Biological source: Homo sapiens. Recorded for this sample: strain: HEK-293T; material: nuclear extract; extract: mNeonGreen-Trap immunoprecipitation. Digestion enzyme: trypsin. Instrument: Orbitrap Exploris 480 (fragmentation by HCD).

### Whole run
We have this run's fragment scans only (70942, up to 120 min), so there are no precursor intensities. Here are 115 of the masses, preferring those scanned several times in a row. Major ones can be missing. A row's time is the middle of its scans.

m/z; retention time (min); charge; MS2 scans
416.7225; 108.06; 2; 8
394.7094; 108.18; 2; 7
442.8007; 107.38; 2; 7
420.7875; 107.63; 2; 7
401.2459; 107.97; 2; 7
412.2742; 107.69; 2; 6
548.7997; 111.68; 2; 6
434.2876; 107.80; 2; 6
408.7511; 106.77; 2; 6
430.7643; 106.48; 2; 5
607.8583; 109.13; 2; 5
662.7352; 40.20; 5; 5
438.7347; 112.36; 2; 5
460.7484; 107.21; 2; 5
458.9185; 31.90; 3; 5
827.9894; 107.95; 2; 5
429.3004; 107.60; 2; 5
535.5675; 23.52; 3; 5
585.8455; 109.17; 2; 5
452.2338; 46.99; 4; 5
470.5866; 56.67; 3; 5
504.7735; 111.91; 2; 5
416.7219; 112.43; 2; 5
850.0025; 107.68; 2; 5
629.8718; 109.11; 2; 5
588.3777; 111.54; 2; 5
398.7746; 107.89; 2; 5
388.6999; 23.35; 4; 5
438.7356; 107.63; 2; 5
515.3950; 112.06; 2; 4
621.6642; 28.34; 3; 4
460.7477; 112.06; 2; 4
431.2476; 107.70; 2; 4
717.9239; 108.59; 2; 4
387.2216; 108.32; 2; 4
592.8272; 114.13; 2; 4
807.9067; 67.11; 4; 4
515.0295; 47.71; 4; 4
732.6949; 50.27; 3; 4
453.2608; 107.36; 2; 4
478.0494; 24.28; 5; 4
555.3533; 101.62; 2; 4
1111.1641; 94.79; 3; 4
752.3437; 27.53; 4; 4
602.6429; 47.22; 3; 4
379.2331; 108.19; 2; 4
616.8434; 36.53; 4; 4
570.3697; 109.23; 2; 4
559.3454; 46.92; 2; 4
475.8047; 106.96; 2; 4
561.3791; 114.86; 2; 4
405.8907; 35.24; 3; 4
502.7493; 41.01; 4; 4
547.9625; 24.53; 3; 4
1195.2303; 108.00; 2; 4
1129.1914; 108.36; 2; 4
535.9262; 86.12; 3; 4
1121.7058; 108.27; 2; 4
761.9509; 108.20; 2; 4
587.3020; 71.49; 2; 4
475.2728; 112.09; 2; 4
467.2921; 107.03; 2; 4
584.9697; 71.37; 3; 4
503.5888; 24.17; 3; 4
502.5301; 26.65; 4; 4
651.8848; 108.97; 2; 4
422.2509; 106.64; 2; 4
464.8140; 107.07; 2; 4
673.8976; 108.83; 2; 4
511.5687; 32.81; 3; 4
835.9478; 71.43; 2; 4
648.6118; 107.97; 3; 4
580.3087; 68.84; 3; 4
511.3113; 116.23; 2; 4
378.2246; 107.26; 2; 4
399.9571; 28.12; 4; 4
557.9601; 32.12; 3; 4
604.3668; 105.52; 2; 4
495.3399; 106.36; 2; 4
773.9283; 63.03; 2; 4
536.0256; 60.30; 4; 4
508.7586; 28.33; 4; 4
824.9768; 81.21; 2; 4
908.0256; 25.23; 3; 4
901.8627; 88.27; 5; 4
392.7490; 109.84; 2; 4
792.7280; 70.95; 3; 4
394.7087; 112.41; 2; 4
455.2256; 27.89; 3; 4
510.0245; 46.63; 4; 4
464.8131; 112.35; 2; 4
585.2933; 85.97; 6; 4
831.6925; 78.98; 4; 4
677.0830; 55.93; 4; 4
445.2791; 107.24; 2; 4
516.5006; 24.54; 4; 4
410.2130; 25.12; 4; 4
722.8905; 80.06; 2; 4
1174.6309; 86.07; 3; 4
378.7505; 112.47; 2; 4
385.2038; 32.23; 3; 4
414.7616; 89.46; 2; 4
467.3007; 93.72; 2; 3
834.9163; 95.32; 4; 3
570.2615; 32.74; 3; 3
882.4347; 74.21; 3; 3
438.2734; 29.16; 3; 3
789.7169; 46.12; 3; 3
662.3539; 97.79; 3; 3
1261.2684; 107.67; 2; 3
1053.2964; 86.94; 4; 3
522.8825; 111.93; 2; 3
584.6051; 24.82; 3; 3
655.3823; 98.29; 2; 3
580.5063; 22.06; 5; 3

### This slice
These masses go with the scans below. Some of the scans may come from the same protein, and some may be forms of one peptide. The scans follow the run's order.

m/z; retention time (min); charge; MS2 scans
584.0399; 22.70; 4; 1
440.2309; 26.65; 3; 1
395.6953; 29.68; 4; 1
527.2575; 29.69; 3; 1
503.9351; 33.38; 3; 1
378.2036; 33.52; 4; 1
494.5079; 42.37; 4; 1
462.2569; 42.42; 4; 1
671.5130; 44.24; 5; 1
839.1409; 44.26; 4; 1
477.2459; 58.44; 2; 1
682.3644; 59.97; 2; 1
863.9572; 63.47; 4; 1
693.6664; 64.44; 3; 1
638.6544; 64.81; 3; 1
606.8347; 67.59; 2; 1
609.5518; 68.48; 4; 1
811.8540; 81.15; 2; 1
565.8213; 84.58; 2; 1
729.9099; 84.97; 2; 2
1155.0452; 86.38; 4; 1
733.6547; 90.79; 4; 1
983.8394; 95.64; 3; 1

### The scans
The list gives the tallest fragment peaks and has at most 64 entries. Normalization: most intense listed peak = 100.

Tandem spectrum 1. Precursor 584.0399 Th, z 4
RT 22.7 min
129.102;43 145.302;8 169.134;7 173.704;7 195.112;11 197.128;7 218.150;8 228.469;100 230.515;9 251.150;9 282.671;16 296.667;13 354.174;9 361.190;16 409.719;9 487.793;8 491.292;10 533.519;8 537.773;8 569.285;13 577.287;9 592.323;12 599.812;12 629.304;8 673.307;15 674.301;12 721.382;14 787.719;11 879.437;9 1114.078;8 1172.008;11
ID: QRVAHEPVAPPEDKESESEAK [90%]
Matched peaks:
mz,ion
129.102,y1-18
218.150,y2
296.667,b5^2
361.190,b6^2
409.719,b7^2
592.323,b5
673.307,y12^2
721.382,b6

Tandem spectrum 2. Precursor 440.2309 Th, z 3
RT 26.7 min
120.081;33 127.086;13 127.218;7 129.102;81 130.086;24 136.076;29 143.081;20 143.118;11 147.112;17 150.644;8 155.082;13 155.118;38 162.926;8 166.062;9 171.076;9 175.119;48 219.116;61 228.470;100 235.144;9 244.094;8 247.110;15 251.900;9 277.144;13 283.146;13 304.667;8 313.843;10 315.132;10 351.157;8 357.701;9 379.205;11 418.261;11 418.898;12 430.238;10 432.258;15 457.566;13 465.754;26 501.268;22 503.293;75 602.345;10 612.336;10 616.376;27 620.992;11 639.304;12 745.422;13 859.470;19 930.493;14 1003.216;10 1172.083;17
ID: M[+15.9949]VAAANEIAKER [99%]
Matched peaks:
mz,ion
175.119,y1
219.116,a2
247.110,b2
315.132,int(ANE)
418.898,p-64^3
430.238,y7^2
432.258,y3
465.754,y8^2
501.268,y9^2
503.293,y4
616.376,y5
745.422,y6
859.470,y7
930.493,y8

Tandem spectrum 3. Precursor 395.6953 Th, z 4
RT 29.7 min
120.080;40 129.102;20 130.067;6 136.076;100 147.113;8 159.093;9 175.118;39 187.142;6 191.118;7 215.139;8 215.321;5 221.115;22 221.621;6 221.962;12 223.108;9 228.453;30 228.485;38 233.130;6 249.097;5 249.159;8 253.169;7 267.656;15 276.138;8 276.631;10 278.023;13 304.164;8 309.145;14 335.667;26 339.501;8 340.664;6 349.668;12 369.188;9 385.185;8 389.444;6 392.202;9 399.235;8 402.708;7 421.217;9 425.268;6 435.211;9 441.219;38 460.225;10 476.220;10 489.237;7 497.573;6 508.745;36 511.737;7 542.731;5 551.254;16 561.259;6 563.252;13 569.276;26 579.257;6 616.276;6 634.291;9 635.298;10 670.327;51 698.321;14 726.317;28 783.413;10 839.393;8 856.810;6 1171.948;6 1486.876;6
ID: AFRDGSYLTQHER [99%]
Matched peaks:
mz,ion
120.080,Imm-F
136.076,Imm-Y
175.118,y1
187.142,int(LT-28)
191.118,a2
215.139,int(LT)
221.115,y3^2
276.138,y4-18^2
276.631,y4-17^2
304.164,y2
335.667,y5^2
392.202,y6^2
441.219,y3
508.745,y8-17^2
569.276,y4
616.276,b6-18
634.291,b6
670.327,y5
783.413,y6

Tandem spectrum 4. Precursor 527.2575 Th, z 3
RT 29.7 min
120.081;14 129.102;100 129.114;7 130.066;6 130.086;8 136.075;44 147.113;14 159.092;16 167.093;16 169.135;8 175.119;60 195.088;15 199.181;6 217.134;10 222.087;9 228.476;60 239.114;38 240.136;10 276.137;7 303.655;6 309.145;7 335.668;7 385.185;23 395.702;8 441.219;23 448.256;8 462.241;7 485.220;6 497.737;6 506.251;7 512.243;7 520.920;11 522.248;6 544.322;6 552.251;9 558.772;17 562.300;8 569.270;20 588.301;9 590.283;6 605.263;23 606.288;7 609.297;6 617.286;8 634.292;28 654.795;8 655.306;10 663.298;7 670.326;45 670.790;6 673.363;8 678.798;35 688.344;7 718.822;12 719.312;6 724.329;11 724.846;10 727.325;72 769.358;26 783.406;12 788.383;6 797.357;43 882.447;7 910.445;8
The same neutral mass as scan 3, in a different charge state and at about the same time. Shared peaks include that scan's b6, y1, y3, y4, y5, y5^2 and y6.
ID: AFRDGSYLTQHER [99%]
Matched peaks:
mz,ion
120.081,Imm-F
129.114,Imm-R
136.075,Imm-Y
175.119,y1
276.137,y4-18^2
335.668,y5^2
441.219,y3
497.737,b9-17^2
506.251,b9^2
552.251,y4-17
569.270,y4
634.292,b6
670.326,y5
769.358,a7
783.406,y6
797.357,b7
882.447,a8
910.445,b8

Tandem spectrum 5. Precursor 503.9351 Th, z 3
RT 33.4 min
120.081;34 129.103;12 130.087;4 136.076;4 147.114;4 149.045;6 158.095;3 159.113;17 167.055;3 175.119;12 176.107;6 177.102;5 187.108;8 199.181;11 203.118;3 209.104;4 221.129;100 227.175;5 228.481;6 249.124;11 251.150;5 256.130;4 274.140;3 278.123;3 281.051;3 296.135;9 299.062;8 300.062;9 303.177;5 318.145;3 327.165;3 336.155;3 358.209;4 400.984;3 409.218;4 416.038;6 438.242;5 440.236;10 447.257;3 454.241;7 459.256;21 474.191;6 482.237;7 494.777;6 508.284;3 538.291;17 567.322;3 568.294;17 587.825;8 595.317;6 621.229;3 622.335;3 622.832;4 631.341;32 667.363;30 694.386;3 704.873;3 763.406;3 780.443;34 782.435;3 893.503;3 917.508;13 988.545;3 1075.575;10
ID: TFSVSAHLVQHQR [99%]
Matched peaks:
mz,ion
120.081,Imm-F
159.113,int(SV-28)
175.119,y1
187.108,int(SV)
209.104,int(AH)
221.129,a2
249.124,b2
251.150,int(HL)
256.130,int(SVS-18)
274.140,int(SVS)
278.123,int(SAH-18)
296.135,int(SAH)
303.177,y2
318.145,b3-18
336.155,b3
409.218,int(SAHL)
440.236,y3
459.256,y7^2
494.777,y8^2
538.291,y9^2
568.294,y4
587.825,y10^2
622.335,y11-18^2
622.832,y11-17^2
631.341,y11^2
667.363,y5
704.873,y12^2
780.443,y6
917.508,y7
988.545,y8
1075.575,y9

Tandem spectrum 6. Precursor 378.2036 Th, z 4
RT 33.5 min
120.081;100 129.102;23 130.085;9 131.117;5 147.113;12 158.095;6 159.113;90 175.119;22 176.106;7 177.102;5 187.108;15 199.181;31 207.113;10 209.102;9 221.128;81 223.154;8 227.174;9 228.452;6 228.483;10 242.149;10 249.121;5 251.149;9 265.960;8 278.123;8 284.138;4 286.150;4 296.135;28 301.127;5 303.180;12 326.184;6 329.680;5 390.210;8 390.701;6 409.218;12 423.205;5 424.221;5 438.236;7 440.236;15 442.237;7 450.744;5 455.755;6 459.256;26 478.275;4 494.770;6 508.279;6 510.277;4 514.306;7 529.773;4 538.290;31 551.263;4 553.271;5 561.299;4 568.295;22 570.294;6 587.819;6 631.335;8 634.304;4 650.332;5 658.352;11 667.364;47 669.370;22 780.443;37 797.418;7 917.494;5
Same neutral mass as scan 5, at another charge and at about the same time. Shared peaks include that scan's y5, y6, y7, y7^2, y8^2, y9^2, y10^2 and y11^2.
ID: TFSVSAHLVQHQR [99%]
Matched peaks:
mz,ion
120.081,Imm-F
158.095,y1-17
159.113,int(SV-28)
175.119,y1
187.108,int(SV)
209.102,int(AH)
221.128,a2
223.154,int(HL-28)
249.121,b2
251.149,int(HL)
278.123,int(SAH-18)
286.150,y2-17
296.135,int(SAH)
303.180,y2
409.218,int(SAHL)
423.205,y3-17
440.236,y3
450.744,y7-17^2
459.256,y7^2
478.275,int(HLVQ)
494.770,y8^2
529.773,y9-17^2
538.290,y9^2
551.263,y4-17
568.295,y4
587.819,y10^2
631.335,y11^2
650.332,y5-17
667.364,y5
780.443,y6
917.494,y7

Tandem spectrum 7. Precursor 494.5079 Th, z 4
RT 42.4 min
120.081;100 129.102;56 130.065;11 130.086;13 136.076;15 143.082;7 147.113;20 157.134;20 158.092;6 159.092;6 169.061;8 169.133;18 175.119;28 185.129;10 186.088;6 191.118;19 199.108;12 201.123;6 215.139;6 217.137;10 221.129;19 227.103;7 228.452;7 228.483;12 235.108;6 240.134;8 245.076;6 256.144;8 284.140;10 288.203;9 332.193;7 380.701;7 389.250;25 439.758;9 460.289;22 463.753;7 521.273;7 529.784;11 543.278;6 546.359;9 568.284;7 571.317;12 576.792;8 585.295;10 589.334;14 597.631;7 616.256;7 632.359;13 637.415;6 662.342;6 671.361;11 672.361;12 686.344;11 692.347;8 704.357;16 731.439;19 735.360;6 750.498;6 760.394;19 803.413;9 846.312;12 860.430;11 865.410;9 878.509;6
ID: LAANDFFRHQLSKDGQK [90%]
Matched peaks:
mz,ion
120.081,Imm-F
129.102,y1-18
130.086,y1-17
147.113,y1
157.134,a2
185.129,b2
332.193,y3
597.631,y15^3
662.342,y6
672.361,y11^2
692.347,b12-17^2
803.413,y13^2
860.430,y14^2
Likely co-fragmented peptide: MRAPSKPWSQVDEATIR, 4+, precursor 493.76. Ions: y1 175.119, y2 288.203, y3 389.250, y4 460.289, y5 589.334, b6 671.361, y6 704.357

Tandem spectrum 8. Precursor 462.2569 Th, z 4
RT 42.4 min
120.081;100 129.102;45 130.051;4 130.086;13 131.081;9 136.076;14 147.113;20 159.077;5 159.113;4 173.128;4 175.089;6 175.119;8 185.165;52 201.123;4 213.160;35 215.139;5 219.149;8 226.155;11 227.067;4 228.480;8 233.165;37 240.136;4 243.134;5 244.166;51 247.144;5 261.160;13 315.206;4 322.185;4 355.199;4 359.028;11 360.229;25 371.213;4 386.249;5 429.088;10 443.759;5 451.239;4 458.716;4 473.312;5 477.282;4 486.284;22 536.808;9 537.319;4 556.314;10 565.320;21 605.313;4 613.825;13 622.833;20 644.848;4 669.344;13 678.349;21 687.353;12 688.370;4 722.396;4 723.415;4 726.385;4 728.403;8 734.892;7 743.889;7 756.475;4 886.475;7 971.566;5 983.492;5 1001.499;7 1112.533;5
ID: LVFLEDGTSQVRKEPK [99%]
Matched peaks:
mz,ion
120.081,Imm-F
129.102,y1-18
130.086,y1-17
131.081,int(GT-28)
147.113,y1
159.077,int(GT)
185.165,a2
213.160,b2
215.139,int(LE-28)
219.149,int(VF-28)
226.155,y2-18
233.165,int(FL-28)
243.134,int(LE)
244.166,y2
247.144,int(VF)
261.160,int(FL)
355.199,y3-18
360.229,b3
473.312,b4
477.282,y8-18^2
486.284,y8^2
536.808,y9^2
556.314,y10-18^2
565.320,y10^2
613.825,y11-18^2
622.833,y11^2
678.349,y12-18^2
687.353,y12^2
728.403,b13-18^2
734.892,y13-18^2
743.889,y13^2
756.475,y6
971.566,y8

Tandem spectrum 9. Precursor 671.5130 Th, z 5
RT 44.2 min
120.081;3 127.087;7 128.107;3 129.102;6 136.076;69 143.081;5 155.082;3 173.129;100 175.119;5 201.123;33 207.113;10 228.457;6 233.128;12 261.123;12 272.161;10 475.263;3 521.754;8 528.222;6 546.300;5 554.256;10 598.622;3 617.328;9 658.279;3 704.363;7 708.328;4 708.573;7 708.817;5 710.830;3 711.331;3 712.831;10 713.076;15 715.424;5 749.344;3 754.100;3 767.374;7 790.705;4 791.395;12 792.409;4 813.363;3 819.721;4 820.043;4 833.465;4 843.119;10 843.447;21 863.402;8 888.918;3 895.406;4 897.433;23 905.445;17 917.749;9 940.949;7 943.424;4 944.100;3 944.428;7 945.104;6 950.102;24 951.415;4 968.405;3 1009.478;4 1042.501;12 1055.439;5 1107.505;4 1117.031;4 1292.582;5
ID: SLAAYPYMSHSQHSPYLQSYHNSSAAAQTR [99%]
Matched peaks:
mz,ion
136.076,Imm-Y
143.081,int(AA)
173.129,a2
175.119,y1
201.123,b2
233.128,int(YP-28)
261.123,int(YP)
272.161,b3
475.263,y4
521.754,y10^2
546.300,y5
598.622,y16^3
704.363,y7
710.830,y13^2
711.331,y13^2 M+1
767.374,y14^2
790.705,y21^3
791.395,y8
819.721,y22^3
863.402,y23^3
888.918,y16-17^2
905.445,y9
917.749,y24^3
940.949,y17^2
950.102,y25^3
1009.478,y18^2
1042.501,y10
1117.031,y20^2

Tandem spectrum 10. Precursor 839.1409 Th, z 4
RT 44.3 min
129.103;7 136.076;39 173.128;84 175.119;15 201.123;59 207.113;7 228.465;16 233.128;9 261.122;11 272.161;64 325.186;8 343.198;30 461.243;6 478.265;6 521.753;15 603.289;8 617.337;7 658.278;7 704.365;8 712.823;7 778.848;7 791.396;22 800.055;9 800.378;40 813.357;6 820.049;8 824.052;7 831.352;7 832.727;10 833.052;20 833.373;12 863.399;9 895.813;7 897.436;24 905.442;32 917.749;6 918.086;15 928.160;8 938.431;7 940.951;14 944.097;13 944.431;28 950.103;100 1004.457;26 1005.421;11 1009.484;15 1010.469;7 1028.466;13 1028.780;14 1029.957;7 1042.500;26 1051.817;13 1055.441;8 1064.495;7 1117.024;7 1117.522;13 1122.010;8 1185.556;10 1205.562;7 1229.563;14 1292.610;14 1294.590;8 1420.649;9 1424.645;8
The same neutral mass as scan 9, at another charge and at about the same time. The peaks in common include scan 9's y10, y10^2, y17^2, y18^2, y20^2, y23^3, y24^3 and y25^3.
ID: SLAAYPYMSHSQHSPYLQSYHNSSAAAQTR [99%]
Matched peaks:
mz,ion
136.076,Imm-Y
173.128,a2
175.119,y1
201.123,b2
233.128,int(YP-28)
261.122,int(YP)
272.161,b3
325.186,b4-18
343.198,b4
461.243,int(SPYL)
521.753,y10^2
603.289,y11^2
617.337,y6
704.365,y7
791.396,y8
863.399,y23^3
897.436,y16^2
905.442,y9
917.749,y24^3
918.086,y24^3 M+1
940.951,y17^2
950.103,y25^3
1004.457,y26^3
1009.484,y18^2
1042.500,y10
1051.817,y28^3
1064.495,y19-18^2
1117.024,y20^2
1117.522,y20^2 M+1
1185.556,y21^2
1205.562,y11
1292.610,y12
1294.590,y23^2
1420.649,y13
1424.645,y25^2

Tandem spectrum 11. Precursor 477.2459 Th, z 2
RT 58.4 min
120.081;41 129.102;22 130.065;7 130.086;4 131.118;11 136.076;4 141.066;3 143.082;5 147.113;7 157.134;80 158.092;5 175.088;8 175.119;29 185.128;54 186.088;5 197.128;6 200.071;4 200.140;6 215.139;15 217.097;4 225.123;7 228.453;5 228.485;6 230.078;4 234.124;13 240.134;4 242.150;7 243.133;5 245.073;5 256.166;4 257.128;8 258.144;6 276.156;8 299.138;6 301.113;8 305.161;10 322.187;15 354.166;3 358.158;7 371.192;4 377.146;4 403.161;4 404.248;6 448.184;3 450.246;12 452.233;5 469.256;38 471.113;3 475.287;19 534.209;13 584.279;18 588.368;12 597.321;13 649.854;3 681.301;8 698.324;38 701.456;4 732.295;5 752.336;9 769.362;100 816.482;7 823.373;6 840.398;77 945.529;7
ID: LAANDFFR [99%]
Matched peaks:
mz,ion
120.081,Imm-F
143.082,int(AA)
157.134,a2
158.092,y1-17
175.119,y1
185.128,b2
186.088,int(AN)
230.078,int(ND)
256.166,b3
301.113,int(AND)
305.161,y2-17
322.187,y2
377.146,int(NDF)
448.184,int(ANDF)
452.233,y3-17
469.256,y3
584.279,y4
681.301,y5-17
698.324,y5
752.336,y6-17
769.362,y6
823.373,y7-17
840.398,y7
Likely co-fragmented peptide: IQELEDLLAKEK, 3+, precursor 476.94. Ions: y1 147.113, b2 242.150, y2 276.156, b3 371.192, y3 404.248, y4 475.287, y5 588.368, y6 701.456, y7 816.482, y8 945.529

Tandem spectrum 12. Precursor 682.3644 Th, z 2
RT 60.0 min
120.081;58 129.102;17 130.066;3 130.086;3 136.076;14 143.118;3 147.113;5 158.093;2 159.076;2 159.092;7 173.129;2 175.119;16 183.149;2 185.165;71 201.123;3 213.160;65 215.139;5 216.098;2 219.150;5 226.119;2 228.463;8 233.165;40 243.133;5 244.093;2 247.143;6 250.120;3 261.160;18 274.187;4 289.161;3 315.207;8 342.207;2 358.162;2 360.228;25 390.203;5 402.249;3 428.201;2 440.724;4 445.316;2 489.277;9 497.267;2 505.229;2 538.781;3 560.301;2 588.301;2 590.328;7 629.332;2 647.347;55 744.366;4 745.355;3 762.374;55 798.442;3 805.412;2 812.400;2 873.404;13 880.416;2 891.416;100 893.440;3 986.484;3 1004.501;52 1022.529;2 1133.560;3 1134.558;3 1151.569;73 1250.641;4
Against scan 8, the neutral mass is about 482.28 Da lighter. Shared peaks include that scan's b2 and b3. Shifted by that mass: scan 8's y6 to 274.187 (y2 here), y8 to 489.277 (y4 here).
ID: LVFLEDGTSQVR [99%]
Matched peaks:
mz,ion
120.081,Imm-F
158.093,y1-17
159.076,int(GT)
175.119,y1
185.165,a2
213.160,b2
215.139,int(LE-28)
216.098,int(SQ)
219.150,int(VF-28)
233.165,int(FL-28)
243.133,int(LE)
247.143,int(VF)
261.160,int(FL)
274.187,y2
358.162,int(LED)
360.228,b3
390.203,int(FLE)
402.249,y3
489.277,y4
505.229,int(FLED)
590.328,y5
629.332,y6-18
647.347,y6
744.366,y7-18
745.355,y7-17
762.374,y7
873.404,y8-18
891.416,y8
986.484,y9-18
1004.501,y9
1133.560,y10-18
1134.558,y10-18 M+1
1151.569,y10
1250.641,y11

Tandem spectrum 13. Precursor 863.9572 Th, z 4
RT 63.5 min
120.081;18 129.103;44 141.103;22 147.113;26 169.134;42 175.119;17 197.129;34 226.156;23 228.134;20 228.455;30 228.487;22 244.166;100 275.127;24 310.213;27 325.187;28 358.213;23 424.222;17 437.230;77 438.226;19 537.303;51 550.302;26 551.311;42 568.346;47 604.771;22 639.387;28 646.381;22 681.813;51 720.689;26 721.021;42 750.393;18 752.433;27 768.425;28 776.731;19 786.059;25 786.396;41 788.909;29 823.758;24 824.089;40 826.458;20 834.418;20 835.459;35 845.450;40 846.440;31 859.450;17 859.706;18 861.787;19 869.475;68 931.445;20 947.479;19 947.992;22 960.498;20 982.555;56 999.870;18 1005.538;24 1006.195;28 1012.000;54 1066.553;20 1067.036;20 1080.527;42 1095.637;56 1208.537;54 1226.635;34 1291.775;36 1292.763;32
ID: IWHHTFYNELRVAPEEHPTLLTEAPLNPK [90%]
Matched peaks:
mz,ion
120.081,Imm-F
129.103,y1-18
147.113,y1
226.156,y2-18
244.166,y2
325.187,int(PLN)
358.213,y3
437.230,b3
551.311,y5-17
568.346,y5
639.387,y6
720.689,b17^3
721.021,b17^3 M+1
768.425,y7
834.418,b13^2
859.450,p-18^4
859.706,p-17^4
869.475,y8
947.479,b15^2
960.498,y25^3
982.555,y9
1006.195,y26^3
1012.000,b16^2
1080.527,b17^2
1095.637,y10

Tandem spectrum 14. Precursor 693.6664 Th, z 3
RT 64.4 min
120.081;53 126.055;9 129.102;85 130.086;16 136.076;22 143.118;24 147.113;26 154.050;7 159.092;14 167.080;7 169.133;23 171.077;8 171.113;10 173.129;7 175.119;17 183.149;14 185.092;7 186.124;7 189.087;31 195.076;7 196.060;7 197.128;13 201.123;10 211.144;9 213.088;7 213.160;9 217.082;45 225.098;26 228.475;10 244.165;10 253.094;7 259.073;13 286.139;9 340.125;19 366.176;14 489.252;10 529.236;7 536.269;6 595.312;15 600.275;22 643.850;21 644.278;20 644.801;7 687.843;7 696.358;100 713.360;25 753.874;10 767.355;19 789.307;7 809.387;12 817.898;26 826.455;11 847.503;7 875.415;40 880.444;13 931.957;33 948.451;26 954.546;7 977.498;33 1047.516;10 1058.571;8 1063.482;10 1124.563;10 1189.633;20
ID: SEIDQDPMGRETFELVGR [90%]
Matched peaks:
mz,ion
120.081,Imm-F
175.119,y1
189.087,a2
217.082,b2
687.843,y12-17^2
696.358,y12^2
753.874,y13^2
809.387,y14-17^2
817.898,y14^2
875.415,y15^2
931.957,y16^2

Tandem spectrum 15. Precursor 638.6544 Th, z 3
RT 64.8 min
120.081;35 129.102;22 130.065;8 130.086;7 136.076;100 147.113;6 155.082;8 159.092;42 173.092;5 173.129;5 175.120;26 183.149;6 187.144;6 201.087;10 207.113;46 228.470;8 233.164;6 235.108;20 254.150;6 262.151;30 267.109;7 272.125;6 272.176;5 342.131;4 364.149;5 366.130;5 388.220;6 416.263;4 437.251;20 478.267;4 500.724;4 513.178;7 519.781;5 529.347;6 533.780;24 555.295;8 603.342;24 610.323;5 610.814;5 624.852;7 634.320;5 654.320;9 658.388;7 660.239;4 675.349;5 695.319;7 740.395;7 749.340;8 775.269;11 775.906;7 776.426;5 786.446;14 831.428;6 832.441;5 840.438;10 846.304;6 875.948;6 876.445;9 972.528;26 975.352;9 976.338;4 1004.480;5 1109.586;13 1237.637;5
ID: YAEALEQHWQELQLR [99%]
Matched peaks:
mz,ion
136.076,Imm-Y
159.092,Imm-W
173.092,int(AE-28)
175.120,y1
201.087,int(AE)
207.113,a2
235.108,b2
272.125,int(AEA)
364.149,b3
416.263,y3
529.347,y4
555.295,y8^2
610.323,y9-18^2
610.814,y9-17^2
658.388,y5
740.395,y11^2
775.906,y12^2
786.446,y6
831.428,y13-18^2
840.438,y13^2
875.948,y14^2
876.445,y14^2 M+1
972.528,y7
1109.586,y8
1237.637,y9

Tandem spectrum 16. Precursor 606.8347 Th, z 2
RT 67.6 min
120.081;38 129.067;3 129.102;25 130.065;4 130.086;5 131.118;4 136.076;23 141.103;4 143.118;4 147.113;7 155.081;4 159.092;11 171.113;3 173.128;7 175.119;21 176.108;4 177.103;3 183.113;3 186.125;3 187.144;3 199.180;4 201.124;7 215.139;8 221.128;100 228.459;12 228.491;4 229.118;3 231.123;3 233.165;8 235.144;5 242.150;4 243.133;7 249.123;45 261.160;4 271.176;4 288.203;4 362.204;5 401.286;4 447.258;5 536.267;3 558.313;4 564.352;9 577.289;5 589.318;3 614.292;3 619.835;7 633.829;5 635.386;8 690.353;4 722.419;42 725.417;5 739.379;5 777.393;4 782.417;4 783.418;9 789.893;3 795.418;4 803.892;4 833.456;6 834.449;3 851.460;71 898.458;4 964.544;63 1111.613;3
ID: TFIESAYLIR [99%]
Matched peaks:
mz,ion
120.081,Imm-F
136.076,Imm-Y
175.119,y1
215.139,int(IE-28)
221.128,a2
233.165,int(FI-28)
243.133,int(IE)
249.123,b2
261.160,int(FI)
271.176,y2-17
288.203,y2
362.204,b3
401.286,y3
564.352,y4
635.386,y5
722.419,y6
833.456,y7-18
851.460,y7
964.544,y8
1111.613,y9

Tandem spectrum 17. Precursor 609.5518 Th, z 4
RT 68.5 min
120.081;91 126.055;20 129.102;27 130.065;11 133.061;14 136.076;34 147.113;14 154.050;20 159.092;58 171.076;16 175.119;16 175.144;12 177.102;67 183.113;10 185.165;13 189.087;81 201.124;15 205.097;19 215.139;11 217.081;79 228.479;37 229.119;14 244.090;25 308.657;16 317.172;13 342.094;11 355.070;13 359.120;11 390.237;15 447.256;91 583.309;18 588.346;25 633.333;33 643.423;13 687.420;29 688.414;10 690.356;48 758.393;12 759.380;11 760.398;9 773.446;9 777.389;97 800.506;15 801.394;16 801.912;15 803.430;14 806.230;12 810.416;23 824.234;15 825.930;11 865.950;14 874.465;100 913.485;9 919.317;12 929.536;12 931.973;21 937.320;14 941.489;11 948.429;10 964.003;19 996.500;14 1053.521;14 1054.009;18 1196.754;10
Relative to scan 14, this peptide measures about 356.20 Da heavier. Recurring here: that scan's b2. Moved by the same mass, divided by the ion's charge: that scan's y12^2 to 874.465 (y15^2 here), y13^2 to 931.973 (y16^2 here), y15^2 to 1053.521 (y18^2 here).
ID: SEIDQDPMGRETFELVGRLDK [99%]
Matched peaks:
mz,ion
120.081,Imm-F
129.102,y1-18
147.113,y1
189.087,a2
217.081,b2
359.120,int(DQD)
583.309,y15^3
588.346,y5
687.420,y6
800.506,y7
825.930,y14^2
865.950,y15-17^2
874.465,y15^2
929.536,y8
931.973,y16^2
1053.521,y18^2

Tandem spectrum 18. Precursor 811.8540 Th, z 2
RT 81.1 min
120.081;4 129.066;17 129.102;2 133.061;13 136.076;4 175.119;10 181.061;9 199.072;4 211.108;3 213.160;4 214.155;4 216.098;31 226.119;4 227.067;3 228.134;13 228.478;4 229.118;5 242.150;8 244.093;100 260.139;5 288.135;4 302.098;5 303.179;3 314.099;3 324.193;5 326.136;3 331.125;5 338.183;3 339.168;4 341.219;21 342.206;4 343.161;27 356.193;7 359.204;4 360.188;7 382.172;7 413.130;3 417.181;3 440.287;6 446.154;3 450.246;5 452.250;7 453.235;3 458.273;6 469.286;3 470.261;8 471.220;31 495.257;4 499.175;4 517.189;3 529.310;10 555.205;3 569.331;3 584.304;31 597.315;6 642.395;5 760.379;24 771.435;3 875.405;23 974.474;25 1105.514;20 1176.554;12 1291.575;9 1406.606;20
ID: unidentified

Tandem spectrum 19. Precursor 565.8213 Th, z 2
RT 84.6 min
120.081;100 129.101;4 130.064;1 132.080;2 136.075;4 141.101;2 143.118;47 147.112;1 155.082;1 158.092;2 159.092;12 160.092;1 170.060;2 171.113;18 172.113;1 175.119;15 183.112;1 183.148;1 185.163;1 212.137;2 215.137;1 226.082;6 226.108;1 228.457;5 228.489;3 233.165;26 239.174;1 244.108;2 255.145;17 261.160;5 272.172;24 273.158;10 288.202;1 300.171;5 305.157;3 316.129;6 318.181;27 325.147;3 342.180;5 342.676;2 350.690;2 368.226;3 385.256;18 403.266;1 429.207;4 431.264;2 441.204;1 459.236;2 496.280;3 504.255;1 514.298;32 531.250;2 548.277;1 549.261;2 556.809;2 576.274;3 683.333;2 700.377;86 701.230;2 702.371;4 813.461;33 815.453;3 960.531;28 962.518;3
ID: GIFLWEIPR [99%]
Matched peaks:
mz,ion
120.081,Imm-F
143.118,a2
158.092,y1-17
159.092,Imm-W
171.113,b2
175.119,y1
233.165,int(IF-28)
255.145,y2-17
261.160,int(IF)
272.172,y2
300.171,b3-18
316.129,int(WE)
318.181,b3
342.180,y5-17^2
350.690,y5^2
368.226,y3-17
385.256,y3
431.264,b4
514.298,y4
700.377,y5
813.461,y6
960.531,y7

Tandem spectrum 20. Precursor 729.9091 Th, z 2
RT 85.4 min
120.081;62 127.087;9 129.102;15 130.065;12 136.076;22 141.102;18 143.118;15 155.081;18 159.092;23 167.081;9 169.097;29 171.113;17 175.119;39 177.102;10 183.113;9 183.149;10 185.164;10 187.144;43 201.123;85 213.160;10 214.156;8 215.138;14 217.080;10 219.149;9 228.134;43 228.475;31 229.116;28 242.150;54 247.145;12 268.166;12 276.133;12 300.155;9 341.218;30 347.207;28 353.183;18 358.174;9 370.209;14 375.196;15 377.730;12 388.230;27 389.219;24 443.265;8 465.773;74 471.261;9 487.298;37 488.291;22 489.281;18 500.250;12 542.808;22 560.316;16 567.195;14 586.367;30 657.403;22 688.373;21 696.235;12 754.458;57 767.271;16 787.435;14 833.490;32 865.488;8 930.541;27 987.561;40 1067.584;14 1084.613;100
ID: LGGFPGPPTLFSIR [99%]
Matched peaks:
mz,ion
120.081,Imm-F
143.118,a2
171.113,b2
175.119,y1
228.134,b3
353.183,int(GPPT)
465.773,y8^2
542.808,y10^2
833.490,y7
930.541,y8
987.561,y9
1067.584,y10-17
1084.613,y10

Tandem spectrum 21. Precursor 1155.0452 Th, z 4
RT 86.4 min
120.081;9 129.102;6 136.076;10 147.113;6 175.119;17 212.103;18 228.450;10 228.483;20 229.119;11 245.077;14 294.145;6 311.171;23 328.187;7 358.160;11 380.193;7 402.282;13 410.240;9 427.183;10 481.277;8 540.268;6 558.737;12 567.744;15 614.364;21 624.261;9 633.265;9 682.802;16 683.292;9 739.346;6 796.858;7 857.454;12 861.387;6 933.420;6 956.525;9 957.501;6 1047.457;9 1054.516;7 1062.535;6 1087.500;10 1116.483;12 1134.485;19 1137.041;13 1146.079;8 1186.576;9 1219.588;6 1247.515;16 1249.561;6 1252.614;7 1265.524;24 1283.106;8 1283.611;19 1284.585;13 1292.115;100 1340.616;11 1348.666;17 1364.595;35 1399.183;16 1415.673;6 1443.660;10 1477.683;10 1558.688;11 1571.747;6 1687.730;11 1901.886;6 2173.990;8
ID: EIHFQDYNSMVIDEVTLPNVVANSTLEDEENDVNEPDVKR [98%]
Matched peaks:
mz,ion
120.081,Imm-F
136.076,Imm-Y
175.119,y1
212.103,int(PN)
229.119,int(ID)
245.077,int(DE)
311.171,int(PNV)
328.187,int(VID)
358.160,int(IDE)
380.193,b3
402.282,y3
410.240,int(PNVV)
481.277,int(PNVVA)
558.737,b9-18^2
567.744,b9^2
614.364,y5
624.261,b10-18^2
633.265,b10^2
682.802,b11^2
739.346,b12^2
796.858,b13^2
857.454,y7
861.387,b14^2
933.420,b7
956.525,y8
1047.457,b8
1054.516,y9-17
1087.500,y19^2
1116.483,b9-18
1134.485,b9
1137.041,y20^2
1186.576,y21^2
1247.515,b10-18
1265.524,b10
1283.106,y23-18^2
1283.611,y23-17^2
1292.115,y23^2
1348.666,y24^2
1364.595,b11
1399.183,y25^2
1443.660,y12
1477.683,b12
1558.688,y13
1687.730,y14
1901.886,y16
2173.990,y19

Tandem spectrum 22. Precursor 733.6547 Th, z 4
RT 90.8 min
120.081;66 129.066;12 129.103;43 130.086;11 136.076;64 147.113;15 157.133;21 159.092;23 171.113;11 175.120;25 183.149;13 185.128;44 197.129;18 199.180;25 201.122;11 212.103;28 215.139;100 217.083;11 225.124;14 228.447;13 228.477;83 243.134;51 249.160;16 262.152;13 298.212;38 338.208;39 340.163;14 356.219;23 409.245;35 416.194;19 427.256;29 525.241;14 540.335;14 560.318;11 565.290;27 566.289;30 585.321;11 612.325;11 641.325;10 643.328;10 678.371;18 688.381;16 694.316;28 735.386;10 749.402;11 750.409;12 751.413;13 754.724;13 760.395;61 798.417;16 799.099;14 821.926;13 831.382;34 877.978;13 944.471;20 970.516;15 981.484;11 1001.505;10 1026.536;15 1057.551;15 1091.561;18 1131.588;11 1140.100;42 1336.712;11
ID: EILALIPNQNALLKDLDILHNSSQMK [99%]
Matched peaks:
mz,ion
129.103,y1-18
130.086,y1-17
147.113,y1
157.133,int(LA-28)
185.128,int(LA)
212.103,int(PN)
215.139,a2
225.124,b2-18
243.134,b2
298.212,int(ILA)
338.208,b3-18
340.163,int(PNQ)
356.219,b3
409.245,b4-18
416.194,y7^2
427.256,b4
525.241,int(PNQNA)
540.335,b5
643.328,y11^2
694.316,y6
760.395,y20^3
831.382,y7
877.978,y15^2
944.471,y8
970.516,y17^2
1057.551,y9
1091.561,y19^2
1131.588,y20-17^2
1140.100,y20^2
1336.712,y24-17^2

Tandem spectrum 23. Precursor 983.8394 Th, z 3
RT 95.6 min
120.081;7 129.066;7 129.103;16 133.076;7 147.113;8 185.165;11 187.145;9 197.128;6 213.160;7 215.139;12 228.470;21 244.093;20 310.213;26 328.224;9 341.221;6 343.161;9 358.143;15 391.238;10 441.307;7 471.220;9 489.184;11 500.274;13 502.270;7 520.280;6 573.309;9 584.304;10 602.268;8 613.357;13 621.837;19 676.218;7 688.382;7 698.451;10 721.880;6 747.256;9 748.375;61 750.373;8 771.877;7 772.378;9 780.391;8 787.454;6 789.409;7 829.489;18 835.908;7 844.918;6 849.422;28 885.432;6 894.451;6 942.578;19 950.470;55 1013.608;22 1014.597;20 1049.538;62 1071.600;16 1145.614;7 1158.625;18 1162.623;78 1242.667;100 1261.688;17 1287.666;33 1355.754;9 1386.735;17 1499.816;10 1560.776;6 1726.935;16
ID: LTLLKEM[+15.9949]LAGCGAGT[-18.0106]CQVIVTTPMEMLK [70%]; else LTLLKE[-18.0106]M[+15.9949]LAGCGAGTCQVIVTTPMEMLK [5%]; else none of these [25%]
Matched peaks for the first candidate:
mz,ion
129.066,int(AG)
129.103,y1-18
147.113,y1
185.165,int(VI-28)
187.145,a2
197.128,b2-18
213.160,int(VI)
215.139,b2
310.213,b3-18
328.224,b3
341.221,int(QVI)
358.143,int(PME)
391.238,y3
441.307,b4
489.184,int(PMEM)
502.270,y4-18
520.280,y4
602.268,int(PMEML)
698.451,b6
748.375,y6
771.877,b16-18^2
772.378,b16-17^2
835.908,b17-18^2
844.918,b17^2
849.422,y7
894.451,b18^2
950.470,y8
1049.538,y9
1162.623,y10
1261.688,y11

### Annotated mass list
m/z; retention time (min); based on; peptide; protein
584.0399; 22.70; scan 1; QRVAHEPVAPPEDKESESEAK; CDS2
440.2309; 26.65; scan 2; M[+15.9949]VAAANEIAKER; MAP7D3
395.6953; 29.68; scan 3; AFRDGSYLTQHER; ZNF329
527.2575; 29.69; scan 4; AFRDGSYLTQHER; ZNF329
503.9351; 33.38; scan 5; TFSVSAHLVQHQR; ZNF189
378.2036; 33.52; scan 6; TFSVSAHLVQHQR; ZNF189
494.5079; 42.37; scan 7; LAANDFFRHQLSKDGQK; SLC25A22
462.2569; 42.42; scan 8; LVFLEDGTSQVRKEPK; MAP7D3
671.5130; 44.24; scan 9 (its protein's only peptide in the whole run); SLAAYPYMSHSQHSPYLQSYHNSSAAAQTR; DLX6 (rests on one peptide)
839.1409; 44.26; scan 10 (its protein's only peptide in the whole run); SLAAYPYMSHSQHSPYLQSYHNSSAAAQTR; DLX6 (rests on one peptide)
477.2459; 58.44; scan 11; LAANDFFR; SLC25A22 (or a close relative)
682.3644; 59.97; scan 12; LVFLEDGTSQVR; MAP7D3
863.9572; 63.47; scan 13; IWHHTFYNELRVAPEEHPTLLTEAPLNPK; -
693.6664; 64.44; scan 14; SEIDQDPMGRETFELVGR; ZNF189
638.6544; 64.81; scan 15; YAEALEQHWQELQLR; TONSL
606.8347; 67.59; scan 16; TFIESAYLIR; ZNF329
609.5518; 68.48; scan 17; SEIDQDPMGRETFELVGRLDK; ZNF189
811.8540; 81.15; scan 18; unknown; -
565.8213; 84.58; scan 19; GIFLWEIPR; ZNF189
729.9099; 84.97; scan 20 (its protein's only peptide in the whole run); LGGFPGPPTLFSIR; USP21 (rests on one peptide)
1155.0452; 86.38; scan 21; EIHFQDYNSMVIDEVTLPNVVANSTLEDEENDVNEPDVKR; METTL18
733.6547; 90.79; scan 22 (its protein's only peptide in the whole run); EILALIPNQNALLKDLDILHNSSQMK; CENPQ (rests on one peptide)
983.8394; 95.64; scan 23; LTLLKEM[+15.9949]LAGCGAGT[-18.0106]CQVIVTTPMEMLK (uncertain); SLC25A22, if the peptide is right

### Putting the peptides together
- Scans 2, 8 and 12: 3 peptides of MAP7 domain-containing protein 3 (MAP7D3, Q8IWC1). These scans cover residues 23-34 and 788-803 of its 876 residues.
- Scans 3, 4 and 16: 2 peptides of Zinc finger protein 329 (ZNF329, Q86UD4). These scans cover residues 351-363 and 407-416 of its 541 residues.
- Scans 5, 6, 14, 17 and 19: 4 peptides of Zinc finger protein 189 (ZNF189, O75820). These scans cover residues 89-109, 112-120 and 464-476 of its 626 residues.
- Scans 7 and 11: 2 peptides of Mitochondrial glutamate carrier 1 (SLC25A22, Q9H936). These scans cover residues 84-100 of its 323 residues. 1 of the peptides could also come from a close relative. Scan 23 may belong here too.